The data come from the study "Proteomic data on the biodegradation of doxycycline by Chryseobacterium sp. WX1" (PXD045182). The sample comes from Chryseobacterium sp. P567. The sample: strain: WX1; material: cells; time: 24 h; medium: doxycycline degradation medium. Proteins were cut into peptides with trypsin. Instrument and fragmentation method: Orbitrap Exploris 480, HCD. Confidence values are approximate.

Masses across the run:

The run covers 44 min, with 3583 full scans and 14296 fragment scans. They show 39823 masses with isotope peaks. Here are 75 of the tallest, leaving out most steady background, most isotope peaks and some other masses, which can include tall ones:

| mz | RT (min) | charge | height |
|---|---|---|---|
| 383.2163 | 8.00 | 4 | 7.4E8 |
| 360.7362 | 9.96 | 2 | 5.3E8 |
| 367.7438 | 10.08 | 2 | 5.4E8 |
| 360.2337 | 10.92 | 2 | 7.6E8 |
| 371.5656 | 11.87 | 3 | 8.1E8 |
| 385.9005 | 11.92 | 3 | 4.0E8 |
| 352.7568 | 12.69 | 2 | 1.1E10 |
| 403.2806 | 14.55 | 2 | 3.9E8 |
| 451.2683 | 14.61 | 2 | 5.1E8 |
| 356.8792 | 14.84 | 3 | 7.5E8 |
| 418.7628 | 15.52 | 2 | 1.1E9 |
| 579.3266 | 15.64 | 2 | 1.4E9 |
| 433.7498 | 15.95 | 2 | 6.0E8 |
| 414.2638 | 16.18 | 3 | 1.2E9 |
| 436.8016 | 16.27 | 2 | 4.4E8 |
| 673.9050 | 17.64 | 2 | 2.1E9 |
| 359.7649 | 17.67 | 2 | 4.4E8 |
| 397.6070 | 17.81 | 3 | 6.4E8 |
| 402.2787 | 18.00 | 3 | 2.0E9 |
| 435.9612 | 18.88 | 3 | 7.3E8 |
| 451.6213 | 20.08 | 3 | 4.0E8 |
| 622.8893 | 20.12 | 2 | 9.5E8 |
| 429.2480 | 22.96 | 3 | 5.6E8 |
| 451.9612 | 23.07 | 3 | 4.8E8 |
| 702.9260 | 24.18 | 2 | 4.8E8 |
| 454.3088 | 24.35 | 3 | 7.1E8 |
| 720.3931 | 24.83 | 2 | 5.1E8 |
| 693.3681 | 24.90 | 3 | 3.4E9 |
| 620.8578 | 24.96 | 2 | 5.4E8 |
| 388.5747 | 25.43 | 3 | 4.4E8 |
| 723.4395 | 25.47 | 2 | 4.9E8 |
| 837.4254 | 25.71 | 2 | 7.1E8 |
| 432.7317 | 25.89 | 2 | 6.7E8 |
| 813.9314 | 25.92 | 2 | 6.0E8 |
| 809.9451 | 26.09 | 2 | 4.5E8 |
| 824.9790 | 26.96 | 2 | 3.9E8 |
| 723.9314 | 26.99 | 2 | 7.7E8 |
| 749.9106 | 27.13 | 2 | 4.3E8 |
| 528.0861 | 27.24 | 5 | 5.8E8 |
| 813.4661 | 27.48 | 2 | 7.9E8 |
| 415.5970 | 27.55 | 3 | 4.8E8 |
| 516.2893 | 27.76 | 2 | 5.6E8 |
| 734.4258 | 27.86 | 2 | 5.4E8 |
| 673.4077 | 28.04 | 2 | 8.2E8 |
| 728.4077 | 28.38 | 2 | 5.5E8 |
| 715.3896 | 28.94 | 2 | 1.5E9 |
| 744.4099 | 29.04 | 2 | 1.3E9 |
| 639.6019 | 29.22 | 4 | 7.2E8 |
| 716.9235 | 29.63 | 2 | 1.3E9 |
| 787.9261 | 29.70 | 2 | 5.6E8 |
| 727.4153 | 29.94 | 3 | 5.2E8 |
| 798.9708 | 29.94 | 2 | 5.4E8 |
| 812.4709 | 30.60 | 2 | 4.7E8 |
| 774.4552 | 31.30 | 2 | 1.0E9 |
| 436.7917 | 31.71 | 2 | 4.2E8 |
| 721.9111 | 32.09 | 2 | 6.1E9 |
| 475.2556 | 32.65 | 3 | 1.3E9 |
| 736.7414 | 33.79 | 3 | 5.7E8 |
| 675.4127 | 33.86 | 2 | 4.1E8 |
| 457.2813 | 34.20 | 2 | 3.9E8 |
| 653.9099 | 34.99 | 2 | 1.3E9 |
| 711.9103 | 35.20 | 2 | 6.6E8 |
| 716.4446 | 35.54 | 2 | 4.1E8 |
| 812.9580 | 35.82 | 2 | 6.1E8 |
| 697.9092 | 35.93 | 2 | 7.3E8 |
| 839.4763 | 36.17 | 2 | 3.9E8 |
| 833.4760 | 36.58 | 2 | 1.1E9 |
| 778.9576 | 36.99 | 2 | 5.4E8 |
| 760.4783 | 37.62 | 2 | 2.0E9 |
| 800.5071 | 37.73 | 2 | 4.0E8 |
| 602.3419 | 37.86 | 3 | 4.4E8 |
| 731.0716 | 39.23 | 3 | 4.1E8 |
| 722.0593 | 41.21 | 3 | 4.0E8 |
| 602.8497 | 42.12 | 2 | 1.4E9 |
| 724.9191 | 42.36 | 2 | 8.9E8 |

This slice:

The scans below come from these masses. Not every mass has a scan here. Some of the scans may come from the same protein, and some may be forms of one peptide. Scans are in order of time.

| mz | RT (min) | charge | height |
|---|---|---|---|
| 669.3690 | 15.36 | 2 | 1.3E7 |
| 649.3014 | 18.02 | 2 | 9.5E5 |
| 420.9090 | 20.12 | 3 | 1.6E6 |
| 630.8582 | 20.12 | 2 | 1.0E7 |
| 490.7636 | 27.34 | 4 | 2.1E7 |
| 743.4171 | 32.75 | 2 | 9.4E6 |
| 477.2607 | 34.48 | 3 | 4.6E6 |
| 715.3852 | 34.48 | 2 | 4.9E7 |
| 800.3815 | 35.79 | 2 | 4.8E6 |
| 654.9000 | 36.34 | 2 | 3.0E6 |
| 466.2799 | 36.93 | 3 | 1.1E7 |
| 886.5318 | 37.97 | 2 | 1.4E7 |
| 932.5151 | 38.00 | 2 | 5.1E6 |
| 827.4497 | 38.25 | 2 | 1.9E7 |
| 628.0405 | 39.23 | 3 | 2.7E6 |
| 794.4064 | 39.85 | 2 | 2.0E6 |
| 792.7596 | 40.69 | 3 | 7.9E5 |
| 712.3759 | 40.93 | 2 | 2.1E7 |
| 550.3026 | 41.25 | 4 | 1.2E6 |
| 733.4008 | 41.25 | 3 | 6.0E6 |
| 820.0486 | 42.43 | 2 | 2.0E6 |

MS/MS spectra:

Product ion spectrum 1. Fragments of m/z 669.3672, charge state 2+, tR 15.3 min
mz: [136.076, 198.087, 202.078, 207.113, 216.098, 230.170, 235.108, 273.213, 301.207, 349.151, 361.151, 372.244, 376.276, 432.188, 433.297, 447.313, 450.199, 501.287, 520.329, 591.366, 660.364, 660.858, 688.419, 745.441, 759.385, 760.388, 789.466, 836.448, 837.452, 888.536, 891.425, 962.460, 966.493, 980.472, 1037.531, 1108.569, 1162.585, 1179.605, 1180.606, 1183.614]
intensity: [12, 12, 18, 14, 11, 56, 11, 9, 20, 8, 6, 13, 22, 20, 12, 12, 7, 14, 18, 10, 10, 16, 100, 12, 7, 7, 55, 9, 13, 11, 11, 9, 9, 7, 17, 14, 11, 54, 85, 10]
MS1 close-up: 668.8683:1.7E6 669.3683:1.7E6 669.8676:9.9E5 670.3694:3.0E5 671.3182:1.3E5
Putative peptide: AYNTVTPASGK[TMT6plex] [99%]
From: Transcription termination factor Rho (rho, A0AAD0YY88, Chryseobacterium indologenes)
Ion assignments: {"imm Y": 136.076, "int(NT-H2O)": 198.087, "a2": 207.113, "int(NT)": 216.098, "cleaved tag": 230.170, "b2": 235.108, "b3": 349.151, "y1": 376.276, "b4-H2O": 432.188, "y2": 433.297, "b4": 450.199, "y3": 520.329, "y4": 591.366, "parent-H2O^2+": 660.364, "parent-NH3^2+": 660.858, "y5": 688.419, "y6": 789.466, "y7": 888.536, "b10": 962.460}

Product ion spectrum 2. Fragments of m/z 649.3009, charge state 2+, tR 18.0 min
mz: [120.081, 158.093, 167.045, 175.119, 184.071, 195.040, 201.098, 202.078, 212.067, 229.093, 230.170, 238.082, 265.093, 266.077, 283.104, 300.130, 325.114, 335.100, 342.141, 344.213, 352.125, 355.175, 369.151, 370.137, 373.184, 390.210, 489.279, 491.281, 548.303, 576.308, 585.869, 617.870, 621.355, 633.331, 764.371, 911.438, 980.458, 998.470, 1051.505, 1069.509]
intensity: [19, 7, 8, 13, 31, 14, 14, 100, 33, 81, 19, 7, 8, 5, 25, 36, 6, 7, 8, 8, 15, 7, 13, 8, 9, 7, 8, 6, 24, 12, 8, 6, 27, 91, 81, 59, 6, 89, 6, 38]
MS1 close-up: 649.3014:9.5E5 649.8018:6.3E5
Putative peptide: NNASFMGSVNTR [99%]
From: DUF2807 domain-containing protein (EU348_11385, A0A411DN89, Chryseobacterium indologenes)
Ion assignments: {"imm F": 120.081, "y1-NH3": 158.093, "y1": 175.119, "a2": 201.098, "b2-NH3": 212.067, "b2": 229.093, "b3-NH3": 283.104, "b3": 300.130, "b4-H2O": 369.151, "b4-NH3": 370.137, "y3-NH3": 373.184, "y3": 390.210, "y4": 489.279, "y5": 576.308, "y6": 633.331, "y7": 764.371, "y8": 911.438, "y9-H2O": 980.458, "y9": 998.470, "y10-H2O": 1051.505, "y10": 1069.509}

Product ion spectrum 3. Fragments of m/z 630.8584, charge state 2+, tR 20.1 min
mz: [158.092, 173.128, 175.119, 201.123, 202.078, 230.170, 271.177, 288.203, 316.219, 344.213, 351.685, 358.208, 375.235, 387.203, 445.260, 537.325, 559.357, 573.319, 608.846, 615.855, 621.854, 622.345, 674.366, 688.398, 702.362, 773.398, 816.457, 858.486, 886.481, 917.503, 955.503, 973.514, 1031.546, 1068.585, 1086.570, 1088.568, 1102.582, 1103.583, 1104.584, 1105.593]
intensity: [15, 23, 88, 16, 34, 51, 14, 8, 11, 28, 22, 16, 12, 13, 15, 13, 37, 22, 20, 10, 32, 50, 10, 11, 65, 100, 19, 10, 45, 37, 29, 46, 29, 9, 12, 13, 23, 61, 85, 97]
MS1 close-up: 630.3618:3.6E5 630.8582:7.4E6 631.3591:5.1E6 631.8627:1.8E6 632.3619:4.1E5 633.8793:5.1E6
Putative peptide: [TMT6plex]-NTQEAISIR [99%]
From: NADH:ubiquinone reductase (non-electrogenic) (EU348_06520, A0A411DKG1, Chryseobacterium indologenes)
Ion assignments: {"y1-NH3": 158.092, "int(IS-CO)": 173.128, "y1": 175.119, "int(IS)": 201.123, "cleaved tag": 230.170, "y2-NH3": 271.177, "y2": 288.203, "a1": 316.219, "b1": 344.213, "y3-NH3": 358.208, "y3": 375.235, "b2": 445.260, "y5": 559.357, "b3": 573.319, "parent-H2O^2+": 621.854, "parent-NH3^2+": 622.345, "a4": 674.366, "y6": 688.398, "b4": 702.362, "b5": 773.398, "y7": 816.457, "a6": 858.486, "b6": 886.481, "y8": 917.503, "b7-H2O": 955.503, "b7": 973.514, "b8-H2O": 1068.585}

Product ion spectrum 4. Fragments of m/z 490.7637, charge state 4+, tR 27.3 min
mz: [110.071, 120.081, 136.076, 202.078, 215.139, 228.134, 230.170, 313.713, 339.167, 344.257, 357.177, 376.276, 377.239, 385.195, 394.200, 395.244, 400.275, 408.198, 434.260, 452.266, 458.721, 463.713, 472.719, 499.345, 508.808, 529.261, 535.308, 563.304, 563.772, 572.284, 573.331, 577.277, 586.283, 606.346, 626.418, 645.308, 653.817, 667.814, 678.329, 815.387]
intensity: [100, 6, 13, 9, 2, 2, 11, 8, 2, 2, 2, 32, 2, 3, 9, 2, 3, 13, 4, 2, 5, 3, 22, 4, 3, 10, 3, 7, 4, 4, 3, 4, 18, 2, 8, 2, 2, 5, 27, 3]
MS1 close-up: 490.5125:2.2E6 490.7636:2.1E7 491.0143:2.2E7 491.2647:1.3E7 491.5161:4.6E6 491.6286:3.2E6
Putative peptide: [TMT6plex]-FGEDHELNYHLK[TMT6plex] [99%]
From: Large ribosomal subunit protein bL21 (rplU, A0A411DPG2, Chryseobacterium indologenes)
Ion assignments: {"imm H": 110.071, "imm F": 120.081, "imm Y": 136.076, "int(LN)": 228.134, "cleaved tag": 230.170, "y3^2+": 313.713, "int(ELN-H2O)": 339.167, "int(ELN)": 357.177, "y1": 376.276, "b1": 377.239, "y4^2+": 395.244, "b5^2+": 408.198, "b2": 434.260, "y5^2+": 452.266, "b6-H2O^2+": 463.713, "b6^2+": 472.719, "y6^2+": 508.808, "b7^2+": 529.261, "a3": 535.308, "b3": 563.304, "y7^2+": 573.331, "b8-H2O^2+": 577.277, "b8^2+": 586.283, "y3": 626.418, "b9^2+": 667.814, "b4": 678.329, "b5": 815.387}

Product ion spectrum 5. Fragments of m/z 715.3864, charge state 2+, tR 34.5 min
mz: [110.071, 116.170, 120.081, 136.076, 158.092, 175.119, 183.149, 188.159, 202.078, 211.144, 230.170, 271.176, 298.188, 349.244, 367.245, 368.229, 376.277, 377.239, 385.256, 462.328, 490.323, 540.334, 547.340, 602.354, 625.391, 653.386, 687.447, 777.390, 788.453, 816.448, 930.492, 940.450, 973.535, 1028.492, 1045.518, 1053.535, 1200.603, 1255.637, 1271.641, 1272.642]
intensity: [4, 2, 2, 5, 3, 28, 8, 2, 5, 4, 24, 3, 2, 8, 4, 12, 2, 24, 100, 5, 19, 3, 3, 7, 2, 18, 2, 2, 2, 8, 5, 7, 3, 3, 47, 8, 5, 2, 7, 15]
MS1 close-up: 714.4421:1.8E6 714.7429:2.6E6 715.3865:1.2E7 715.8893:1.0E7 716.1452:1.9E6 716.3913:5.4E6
Putative peptide: [TMT6plex]-FIYYNDPIR [98%]
From: a variant or close relative of DUF2807 domain-containing protein (EU348_11385, A0A411DN89, Chryseobacterium indologenes)
Ion assignments: {"imm F": 120.081, "imm Y": 136.076, "y1-NH3": 158.092, "y1": 175.119, "int(PI-CO)": 183.149, "int(PI)": 211.144, "cleaved tag": 230.170, "y2-NH3": 271.176, "a1": 349.244, "y3-H2O": 367.245, "y3-NH3": 368.229, "b1": 377.239, "y3": 385.256, "a2": 462.328, "b2": 490.323, "a3": 625.391, "b3": 653.386, "y6": 777.390, "a4": 788.453, "b4": 816.448, "b5": 930.492, "y7": 940.450, "b6-NH3": 1028.492, "b6": 1045.518, "y8": 1053.535}

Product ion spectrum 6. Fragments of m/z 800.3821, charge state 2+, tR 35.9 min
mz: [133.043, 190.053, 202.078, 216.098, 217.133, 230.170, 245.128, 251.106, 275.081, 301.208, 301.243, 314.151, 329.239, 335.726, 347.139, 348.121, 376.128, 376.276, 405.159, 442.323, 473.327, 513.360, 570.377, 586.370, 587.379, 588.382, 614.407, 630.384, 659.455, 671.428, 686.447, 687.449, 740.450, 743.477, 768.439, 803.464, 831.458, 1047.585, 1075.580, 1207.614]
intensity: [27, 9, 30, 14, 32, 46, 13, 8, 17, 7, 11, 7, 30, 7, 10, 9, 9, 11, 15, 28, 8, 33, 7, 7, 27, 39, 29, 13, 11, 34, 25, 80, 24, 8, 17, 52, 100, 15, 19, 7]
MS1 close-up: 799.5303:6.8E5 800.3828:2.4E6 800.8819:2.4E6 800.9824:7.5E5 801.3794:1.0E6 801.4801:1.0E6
Putative peptide: [TMT6plex]-VIATGC[Carbamidomethyl]PFC[Carbamidomethyl]NTM [99%]
From: (Fe-S)-binding protein (EG352_13750, A0A1Z3W5K4, Chryseobacterium indologenes)
Ion assignments: {"imm C(cam)": 133.043, "cleaved tag": 230.170, "y2": 251.106, "a1": 301.243, "b1": 329.239, "y3-H2O": 347.139, "y3-NH3": 348.121, "int(C[Carbamidomethyl]NT)": 376.128, "int(C[Carbamidomethyl]PF)": 405.159, "b2": 442.323, "b3": 513.360, "b4": 614.407, "b5": 671.428, "a6": 803.464, "b6": 831.458, "a8": 1047.585, "b8": 1075.580}

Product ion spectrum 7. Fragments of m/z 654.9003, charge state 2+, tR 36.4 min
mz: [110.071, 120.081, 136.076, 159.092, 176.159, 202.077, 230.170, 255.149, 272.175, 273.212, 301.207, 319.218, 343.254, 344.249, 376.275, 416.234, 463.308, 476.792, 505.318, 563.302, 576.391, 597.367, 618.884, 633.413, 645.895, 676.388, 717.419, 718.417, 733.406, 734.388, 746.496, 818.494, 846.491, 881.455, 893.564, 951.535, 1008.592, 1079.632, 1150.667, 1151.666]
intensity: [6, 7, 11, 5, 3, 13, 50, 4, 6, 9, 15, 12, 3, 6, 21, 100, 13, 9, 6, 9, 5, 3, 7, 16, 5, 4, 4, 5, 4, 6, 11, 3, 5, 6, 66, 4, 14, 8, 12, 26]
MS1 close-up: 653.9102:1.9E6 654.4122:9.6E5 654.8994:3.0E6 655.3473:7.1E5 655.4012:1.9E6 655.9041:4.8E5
Putative peptide: [TMT6plex]-AN[Deamidated]FLGLSK[TMT6plex] [99%]
From: DUF2807 domain-containing protein (EU348_11385, A0A411DN89, Chryseobacterium indologenes)
Ion assignments: {"imm F": 120.081, "cleaved tag": 230.170, "a1": 273.212, "b1": 301.207, "y1": 376.275, "b2": 416.234, "y2": 463.308, "b3": 563.302, "y3": 576.391, "y4": 633.413, "parent-H2O^2+": 645.895, "b4": 676.388, "b5": 733.406, "y5": 746.496, "a6": 818.494, "b6": 846.491, "y6": 893.564, "y7": 1008.592}

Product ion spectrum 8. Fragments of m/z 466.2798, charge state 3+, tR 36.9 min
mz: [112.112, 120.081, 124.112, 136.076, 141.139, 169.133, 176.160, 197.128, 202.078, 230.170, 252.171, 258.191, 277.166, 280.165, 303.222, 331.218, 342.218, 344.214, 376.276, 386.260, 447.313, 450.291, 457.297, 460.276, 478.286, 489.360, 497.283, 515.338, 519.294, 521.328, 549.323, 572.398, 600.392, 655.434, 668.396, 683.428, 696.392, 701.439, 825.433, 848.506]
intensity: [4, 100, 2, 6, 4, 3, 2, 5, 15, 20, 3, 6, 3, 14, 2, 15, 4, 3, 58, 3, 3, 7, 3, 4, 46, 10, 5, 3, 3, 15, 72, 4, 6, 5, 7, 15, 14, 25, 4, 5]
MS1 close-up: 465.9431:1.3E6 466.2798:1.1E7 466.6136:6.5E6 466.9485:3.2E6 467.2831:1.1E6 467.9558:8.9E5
Putative peptide: [TMT6plex]-TFAFET[Dehydrated]LK[TMT6plex] [90%]
From: Hydrolase (EU348_21480, A0A411DTB7, Chryseobacterium indologenes)
Ion assignments: {"imm F": 120.081, "int(T[Dehydrated]L-CO)": 169.133, "int(T[Dehydrated]L)": 197.128, "cleaved tag": 230.170, "a1": 303.222, "b1": 331.218, "y4-H2O^2+": 342.218, "y1": 376.276, "a2": 450.291, "y6^2+": 460.276, "b2": 478.286, "y2": 489.360, "a3": 521.328, "b3": 549.323, "y3": 572.398, "a4": 668.396, "y4-H2O": 683.428, "b4": 696.392, "y4": 701.439, "b5": 825.433, "y5": 848.506}

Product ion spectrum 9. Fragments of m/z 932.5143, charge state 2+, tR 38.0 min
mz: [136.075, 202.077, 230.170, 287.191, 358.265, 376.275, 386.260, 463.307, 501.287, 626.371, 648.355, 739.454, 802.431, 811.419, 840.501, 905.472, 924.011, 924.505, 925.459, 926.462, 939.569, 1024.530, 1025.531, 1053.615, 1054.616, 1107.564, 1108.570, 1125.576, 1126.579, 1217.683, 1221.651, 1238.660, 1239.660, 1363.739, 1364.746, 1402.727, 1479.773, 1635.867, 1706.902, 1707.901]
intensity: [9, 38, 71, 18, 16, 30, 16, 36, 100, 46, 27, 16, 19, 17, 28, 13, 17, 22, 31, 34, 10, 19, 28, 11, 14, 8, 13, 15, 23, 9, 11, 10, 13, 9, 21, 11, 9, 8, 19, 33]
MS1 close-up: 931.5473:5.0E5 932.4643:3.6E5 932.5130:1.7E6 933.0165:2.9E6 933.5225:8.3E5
Putative peptide: [TMT6plex]-GVDFYNVTIYSK[TMT6plex] [99%]
From: DUF2807 domain-containing protein (EU348_11385, A0A411DN89, Chryseobacterium indologenes)
Ion assignments: {"imm Y": 136.075, "cleaved tag": 230.170, "b1": 287.191, "a2": 358.265, "y1": 376.275, "b2": 386.260, "y2": 463.307, "b3": 501.287, "y3": 626.371, "b4": 648.355, "y4": 739.454, "b5": 811.419, "y5": 840.501, "b6": 925.459, "b6 13C": 926.462, "y6": 939.569, "b7": 1024.530, "y7": 1053.615, "y7 13C": 1054.616, "b8-H2O": 1107.564, "b8": 1125.576, "b9": 1238.660, "b9 13C": 1239.660, "y9": 1363.739}

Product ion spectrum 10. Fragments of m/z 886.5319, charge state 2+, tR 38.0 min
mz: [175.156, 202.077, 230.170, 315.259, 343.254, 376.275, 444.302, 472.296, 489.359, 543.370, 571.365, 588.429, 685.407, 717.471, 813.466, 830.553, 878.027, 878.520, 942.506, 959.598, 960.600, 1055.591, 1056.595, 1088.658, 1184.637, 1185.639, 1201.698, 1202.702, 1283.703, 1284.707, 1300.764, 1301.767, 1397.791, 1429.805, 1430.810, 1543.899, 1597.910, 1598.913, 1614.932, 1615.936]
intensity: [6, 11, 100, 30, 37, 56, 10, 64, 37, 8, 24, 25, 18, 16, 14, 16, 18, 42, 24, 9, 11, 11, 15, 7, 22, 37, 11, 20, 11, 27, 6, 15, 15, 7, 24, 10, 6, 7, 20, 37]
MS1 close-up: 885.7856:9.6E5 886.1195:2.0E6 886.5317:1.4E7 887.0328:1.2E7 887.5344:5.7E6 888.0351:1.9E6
Putative peptide: [TMT6plex]-IEVNQELEVLK[TMT6plex] [99%]
From: Ribosomal RNA small subunit methyltransferase H (rsmH, A0A5R9PJR4, Chryseobacterium indologenes)
Ion assignments: {"cleaved tag": 230.170, "a1": 315.259, "b1": 343.254, "y1": 376.275, "a2": 444.302, "b2": 472.296, "y2": 489.359, "a3": 543.370, "b3": 571.365, "y3": 588.429, "b4": 685.407, "y4": 717.471, "b5": 813.466, "y5": 830.553, "b6": 942.506, "y6": 959.598, "b7": 1055.591, "b8": 1184.637, "y8": 1201.698, "b9": 1283.703, "y9": 1300.764, "y10": 1429.805}

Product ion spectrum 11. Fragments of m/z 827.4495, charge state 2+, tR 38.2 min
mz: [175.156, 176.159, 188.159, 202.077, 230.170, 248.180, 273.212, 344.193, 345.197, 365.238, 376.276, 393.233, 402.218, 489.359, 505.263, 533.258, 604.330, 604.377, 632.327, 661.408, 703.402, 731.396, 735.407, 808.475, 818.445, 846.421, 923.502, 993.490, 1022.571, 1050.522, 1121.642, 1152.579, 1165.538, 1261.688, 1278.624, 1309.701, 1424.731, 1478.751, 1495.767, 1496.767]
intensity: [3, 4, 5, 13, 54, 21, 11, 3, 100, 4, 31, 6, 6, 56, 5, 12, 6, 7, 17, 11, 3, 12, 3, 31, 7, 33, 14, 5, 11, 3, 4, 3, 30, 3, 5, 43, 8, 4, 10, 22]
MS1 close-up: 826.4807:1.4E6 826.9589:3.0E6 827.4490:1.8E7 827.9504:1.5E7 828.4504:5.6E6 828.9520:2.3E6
Putative peptide: [TMT6plex]-N[Deamidated]GMVVDFGDIK[TMT6plex] [99%]
From: 6-carboxy-5,6,7,8-tetrahydropterin synthase (EG352_10965, A0A5R9PNX5, Chryseobacterium indologenes)
Ion assignments: {"cleaved tag": 230.170, "b1": 345.197, "y1": 376.276, "b2": 402.218, "y2": 489.359, "a3": 505.263, "b3": 533.258, "a4": 604.330, "b4": 632.327, "y4": 661.408, "a5": 703.402, "b5": 731.396, "y5": 808.475, "parent-H2O^2+": 818.445, "b6": 846.421, "y6": 923.502, "b7": 993.490, "y7": 1022.571, "y8": 1121.642, "b9": 1165.538, "b10": 1278.624, "y10": 1309.701}

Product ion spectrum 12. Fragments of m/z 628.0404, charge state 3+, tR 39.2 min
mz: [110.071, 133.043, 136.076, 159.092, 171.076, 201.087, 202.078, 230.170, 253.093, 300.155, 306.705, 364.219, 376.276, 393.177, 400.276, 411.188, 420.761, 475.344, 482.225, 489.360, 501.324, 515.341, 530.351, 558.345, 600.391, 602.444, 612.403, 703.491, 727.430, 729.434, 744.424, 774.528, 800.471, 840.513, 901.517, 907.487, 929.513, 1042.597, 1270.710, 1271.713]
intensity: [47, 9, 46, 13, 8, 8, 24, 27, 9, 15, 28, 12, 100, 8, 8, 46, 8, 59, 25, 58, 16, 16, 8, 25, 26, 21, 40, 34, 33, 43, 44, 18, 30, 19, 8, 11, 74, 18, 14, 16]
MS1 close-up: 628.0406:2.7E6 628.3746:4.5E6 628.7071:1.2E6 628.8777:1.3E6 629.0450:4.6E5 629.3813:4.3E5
Putative peptide: [TMT6plex]-GITVEAEILDHVK[TMT6plex] [99%]
From: Large ribosomal subunit protein bL21 (rplU, A0A411DPG2, Chryseobacterium indologenes)
Ion assignments: {"imm H": 110.071, "int(EA)": 201.087, "cleaved tag": 230.170, "int(DH)": 253.093, "int(VEA)": 300.155, "y3^2+": 306.705, "y4^2+": 364.219, "y1": 376.276, "b2": 400.276, "y5^2+": 420.761, "y2": 475.344, "b3": 501.324, "b4": 600.391, "y3": 612.403, "y4": 727.430, "b5": 729.434, "b6": 800.471, "y5": 840.513, "a7": 901.517, "b7": 929.513, "b8": 1042.597, "b10": 1270.710, "b10 13C": 1271.713}

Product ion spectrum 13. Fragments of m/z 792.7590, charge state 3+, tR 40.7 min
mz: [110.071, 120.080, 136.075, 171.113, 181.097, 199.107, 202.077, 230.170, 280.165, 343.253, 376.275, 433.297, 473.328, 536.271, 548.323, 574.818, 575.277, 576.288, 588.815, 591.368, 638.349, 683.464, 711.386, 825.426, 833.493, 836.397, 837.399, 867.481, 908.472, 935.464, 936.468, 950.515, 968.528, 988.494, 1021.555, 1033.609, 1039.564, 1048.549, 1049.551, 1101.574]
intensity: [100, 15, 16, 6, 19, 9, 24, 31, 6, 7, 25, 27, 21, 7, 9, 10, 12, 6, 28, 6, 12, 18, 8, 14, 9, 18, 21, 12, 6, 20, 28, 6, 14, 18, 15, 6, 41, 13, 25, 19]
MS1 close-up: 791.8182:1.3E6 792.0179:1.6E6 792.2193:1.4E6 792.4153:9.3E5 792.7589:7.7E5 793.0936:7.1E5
Putative peptide: [TMT6plex]-IFTFETAHVLYNYDGK[TMT6plex] [99%]
From: 6-carboxy-5,6,7,8-tetrahydropterin synthase (EG352_10965, A0A5R9PNX5, Chryseobacterium indologenes)
Ion assignments: {"imm H": 110.071, "imm F": 120.080, "imm Y": 136.075, "cleaved tag": 230.170, "b1": 343.253, "y1": 376.275, "y2": 433.297, "y3": 548.323, "b8^2+": 588.815, "b3": 591.368, "b9^2+": 638.349, "y4": 711.386, "y5": 825.426, "b5": 867.481, "y14-NH3^2+": 935.464, "b6-H2O": 950.515, "b6": 968.528, "y6": 988.494, "b7-H2O": 1021.555, "b7": 1039.564, "y7": 1101.574}

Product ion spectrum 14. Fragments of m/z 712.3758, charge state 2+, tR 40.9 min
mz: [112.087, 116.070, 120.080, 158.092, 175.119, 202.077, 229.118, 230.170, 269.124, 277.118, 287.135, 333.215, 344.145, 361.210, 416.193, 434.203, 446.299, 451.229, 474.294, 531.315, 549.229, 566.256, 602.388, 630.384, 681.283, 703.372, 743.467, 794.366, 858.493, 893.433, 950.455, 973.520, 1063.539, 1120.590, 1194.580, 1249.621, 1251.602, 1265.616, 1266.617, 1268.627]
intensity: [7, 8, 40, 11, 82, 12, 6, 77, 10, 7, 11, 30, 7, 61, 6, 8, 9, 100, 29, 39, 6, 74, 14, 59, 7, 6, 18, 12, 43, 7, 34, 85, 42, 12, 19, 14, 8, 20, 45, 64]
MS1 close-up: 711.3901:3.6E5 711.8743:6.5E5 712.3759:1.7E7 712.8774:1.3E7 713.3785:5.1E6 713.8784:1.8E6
Putative peptide: [TMT6plex]-MLGVLDDFER [99%]
From: Protein GrpE (grpE, A0AAD0YZ20, Chryseobacterium indologenes)
Ion assignments: {"imm R-NH3": 112.087, "imm F": 120.080, "y1-NH3": 158.092, "y1": 175.119, "int(LD)": 229.118, "cleaved tag": 230.170, "int(FE)": 277.118, "y2-NH3": 287.135, "a1": 333.215, "int(LDD)": 344.145, "b1": 361.210, "y3-NH3": 434.203, "a2": 446.299, "y3": 451.229, "b2": 474.294, "b3": 531.315, "y4-NH3": 549.229, "y4": 566.256, "a4": 602.388, "b4": 630.384, "y5": 681.283, "parent-H2O^2+": 703.372, "b5": 743.467, "y6": 794.366, "b6": 858.493, "y7": 893.433, "y8": 950.455, "b7": 973.520, "y9": 1063.539, "b8": 1120.590, "b9": 1249.621}

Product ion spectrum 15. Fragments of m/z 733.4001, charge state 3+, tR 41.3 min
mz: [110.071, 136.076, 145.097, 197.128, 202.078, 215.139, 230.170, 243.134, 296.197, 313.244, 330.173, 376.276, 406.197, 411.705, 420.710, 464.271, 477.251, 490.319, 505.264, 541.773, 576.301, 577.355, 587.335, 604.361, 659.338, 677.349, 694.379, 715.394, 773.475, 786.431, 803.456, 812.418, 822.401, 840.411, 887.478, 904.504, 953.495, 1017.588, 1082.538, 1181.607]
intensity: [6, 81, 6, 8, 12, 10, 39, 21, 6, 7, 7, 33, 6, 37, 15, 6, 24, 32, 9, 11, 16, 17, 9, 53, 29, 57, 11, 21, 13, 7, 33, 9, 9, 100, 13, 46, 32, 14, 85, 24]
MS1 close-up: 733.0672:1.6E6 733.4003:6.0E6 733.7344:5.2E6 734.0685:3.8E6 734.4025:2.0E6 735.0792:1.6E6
Putative peptide: [TMT6plex]-SGMATYLEVITAQNNK[TMT6plex] [99%]
From: TolC family protein (EU348_18555, A0A411DRT3, Chryseobacterium indologenes)
Ion assignments: {"imm Y": 136.076, "int(IT-H2O)": 197.128, "int(IT)": 215.139, "cleaved tag": 230.170, "int(LE)": 243.134, "y1": 376.276, "int(YLE)": 406.197, "y2": 490.319, "b3": 505.264, "b4": 576.301, "y3-NH3": 587.335, "y3": 604.361, "b5-H2O": 659.338, "b5": 677.349, "y4-NH3": 715.394, "y5-NH3": 786.431, "y5": 803.456, "a6": 812.418, "b6-H2O": 822.401, "b6": 840.411, "y6-NH3": 887.478, "y6": 904.504, "b7": 953.495, "y7": 1017.588, "b8": 1082.538, "b9": 1181.607}

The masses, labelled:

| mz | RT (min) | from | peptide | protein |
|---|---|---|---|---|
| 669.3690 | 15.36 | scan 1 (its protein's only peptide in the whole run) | AYNTVTPASGK[TMT6plex] | rho (rests on one peptide) |
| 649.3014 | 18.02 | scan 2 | NNASFMGSVNTR | DUF2807 domain-containing protein (A0A411DN89) |
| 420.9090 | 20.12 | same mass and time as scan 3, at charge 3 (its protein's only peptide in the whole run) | [TMT6plex]-NTQEAISIR | NADH:ubiquinone reductase (non-electrogenic) (A0A411DKG1) (rests on one peptide) |
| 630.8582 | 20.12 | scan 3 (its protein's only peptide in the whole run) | [TMT6plex]-NTQEAISIR | NADH:ubiquinone reductase (non-electrogenic) (A0A411DKG1) (rests on one peptide) |
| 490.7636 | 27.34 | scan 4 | [TMT6plex]-FGEDHELNYHLK[TMT6plex] | rplU |
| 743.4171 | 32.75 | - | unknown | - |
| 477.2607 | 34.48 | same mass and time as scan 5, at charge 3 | [TMT6plex]-FIYYNDPIR | a variant or close relative of DUF2807 domain-containing protein (A0A411DN89) |
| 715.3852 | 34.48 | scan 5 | [TMT6plex]-FIYYNDPIR | a variant or close relative of DUF2807 domain-containing protein (A0A411DN89) |
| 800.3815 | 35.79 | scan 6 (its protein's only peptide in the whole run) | [TMT6plex]-VIATGC[Carbamidomethyl]PFC[Carbamidomethyl]NTM | (Fe-S)-binding protein (A0A1Z3W5K4) (rests on one peptide) |
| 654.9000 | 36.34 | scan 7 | [TMT6plex]-AN[Deamidated]FLGLSK[TMT6plex] | DUF2807 domain-containing protein (A0A411DN89) |
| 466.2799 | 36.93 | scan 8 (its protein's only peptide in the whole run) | [TMT6plex]-TFAFET[Dehydrated]LK[TMT6plex] | Hydrolase (A0A411DTB7) (rests on one peptide) |
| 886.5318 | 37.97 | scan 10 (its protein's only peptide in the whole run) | [TMT6plex]-IEVNQELEVLK[TMT6plex] | rsmH (rests on one peptide) |
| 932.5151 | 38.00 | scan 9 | [TMT6plex]-GVDFYNVTIYSK[TMT6plex] | DUF2807 domain-containing protein (A0A411DN89) |
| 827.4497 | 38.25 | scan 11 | [TMT6plex]-N[Deamidated]GMVVDFGDIK[TMT6plex] | 6-carboxy-5,6,7,8-tetrahydropterin synthase (A0A5R9PNX5) |
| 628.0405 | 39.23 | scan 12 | [TMT6plex]-GITVEAEILDHVK[TMT6plex] | rplU |
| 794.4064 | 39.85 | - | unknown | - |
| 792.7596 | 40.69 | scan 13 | [TMT6plex]-IFTFETAHVLYNYDGK[TMT6plex] | 6-carboxy-5,6,7,8-tetrahydropterin synthase (A0A5R9PNX5) |
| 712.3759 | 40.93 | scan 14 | [TMT6plex]-MLGVLDDFER | grpE |
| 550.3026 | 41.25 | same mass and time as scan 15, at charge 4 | [TMT6plex]-SGMATYLEVITAQNNK[TMT6plex] | TolC family protein (A0A411DRT3) |
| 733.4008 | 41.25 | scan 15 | [TMT6plex]-SGMATYLEVITAQNNK[TMT6plex] | TolC family protein (A0A411DRT3) |
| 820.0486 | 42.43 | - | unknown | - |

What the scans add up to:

- Scans 2, 5, 7 and 9: 4 peptides of DUF2807 domain-containing protein (EU348_11385, A0A411DN89, Chryseobacterium indologenes) or of its close relatives.
- Scans 4 and 12: 2 peptides of Large ribosomal subunit protein bL21 (rplU, A0A411DPG2, Chryseobacterium indologenes). These scans cover residues 55-67 and 130-141 of its 192 residues.
- Scans 11 and 13: 2 peptides of 6-carboxy-5,6,7,8-tetrahydropterin synthase (EG352_10965, A0A5R9PNX5, Chryseobacterium indologenes). These scans cover residues 7-22 and 50-60 of its 148 residues.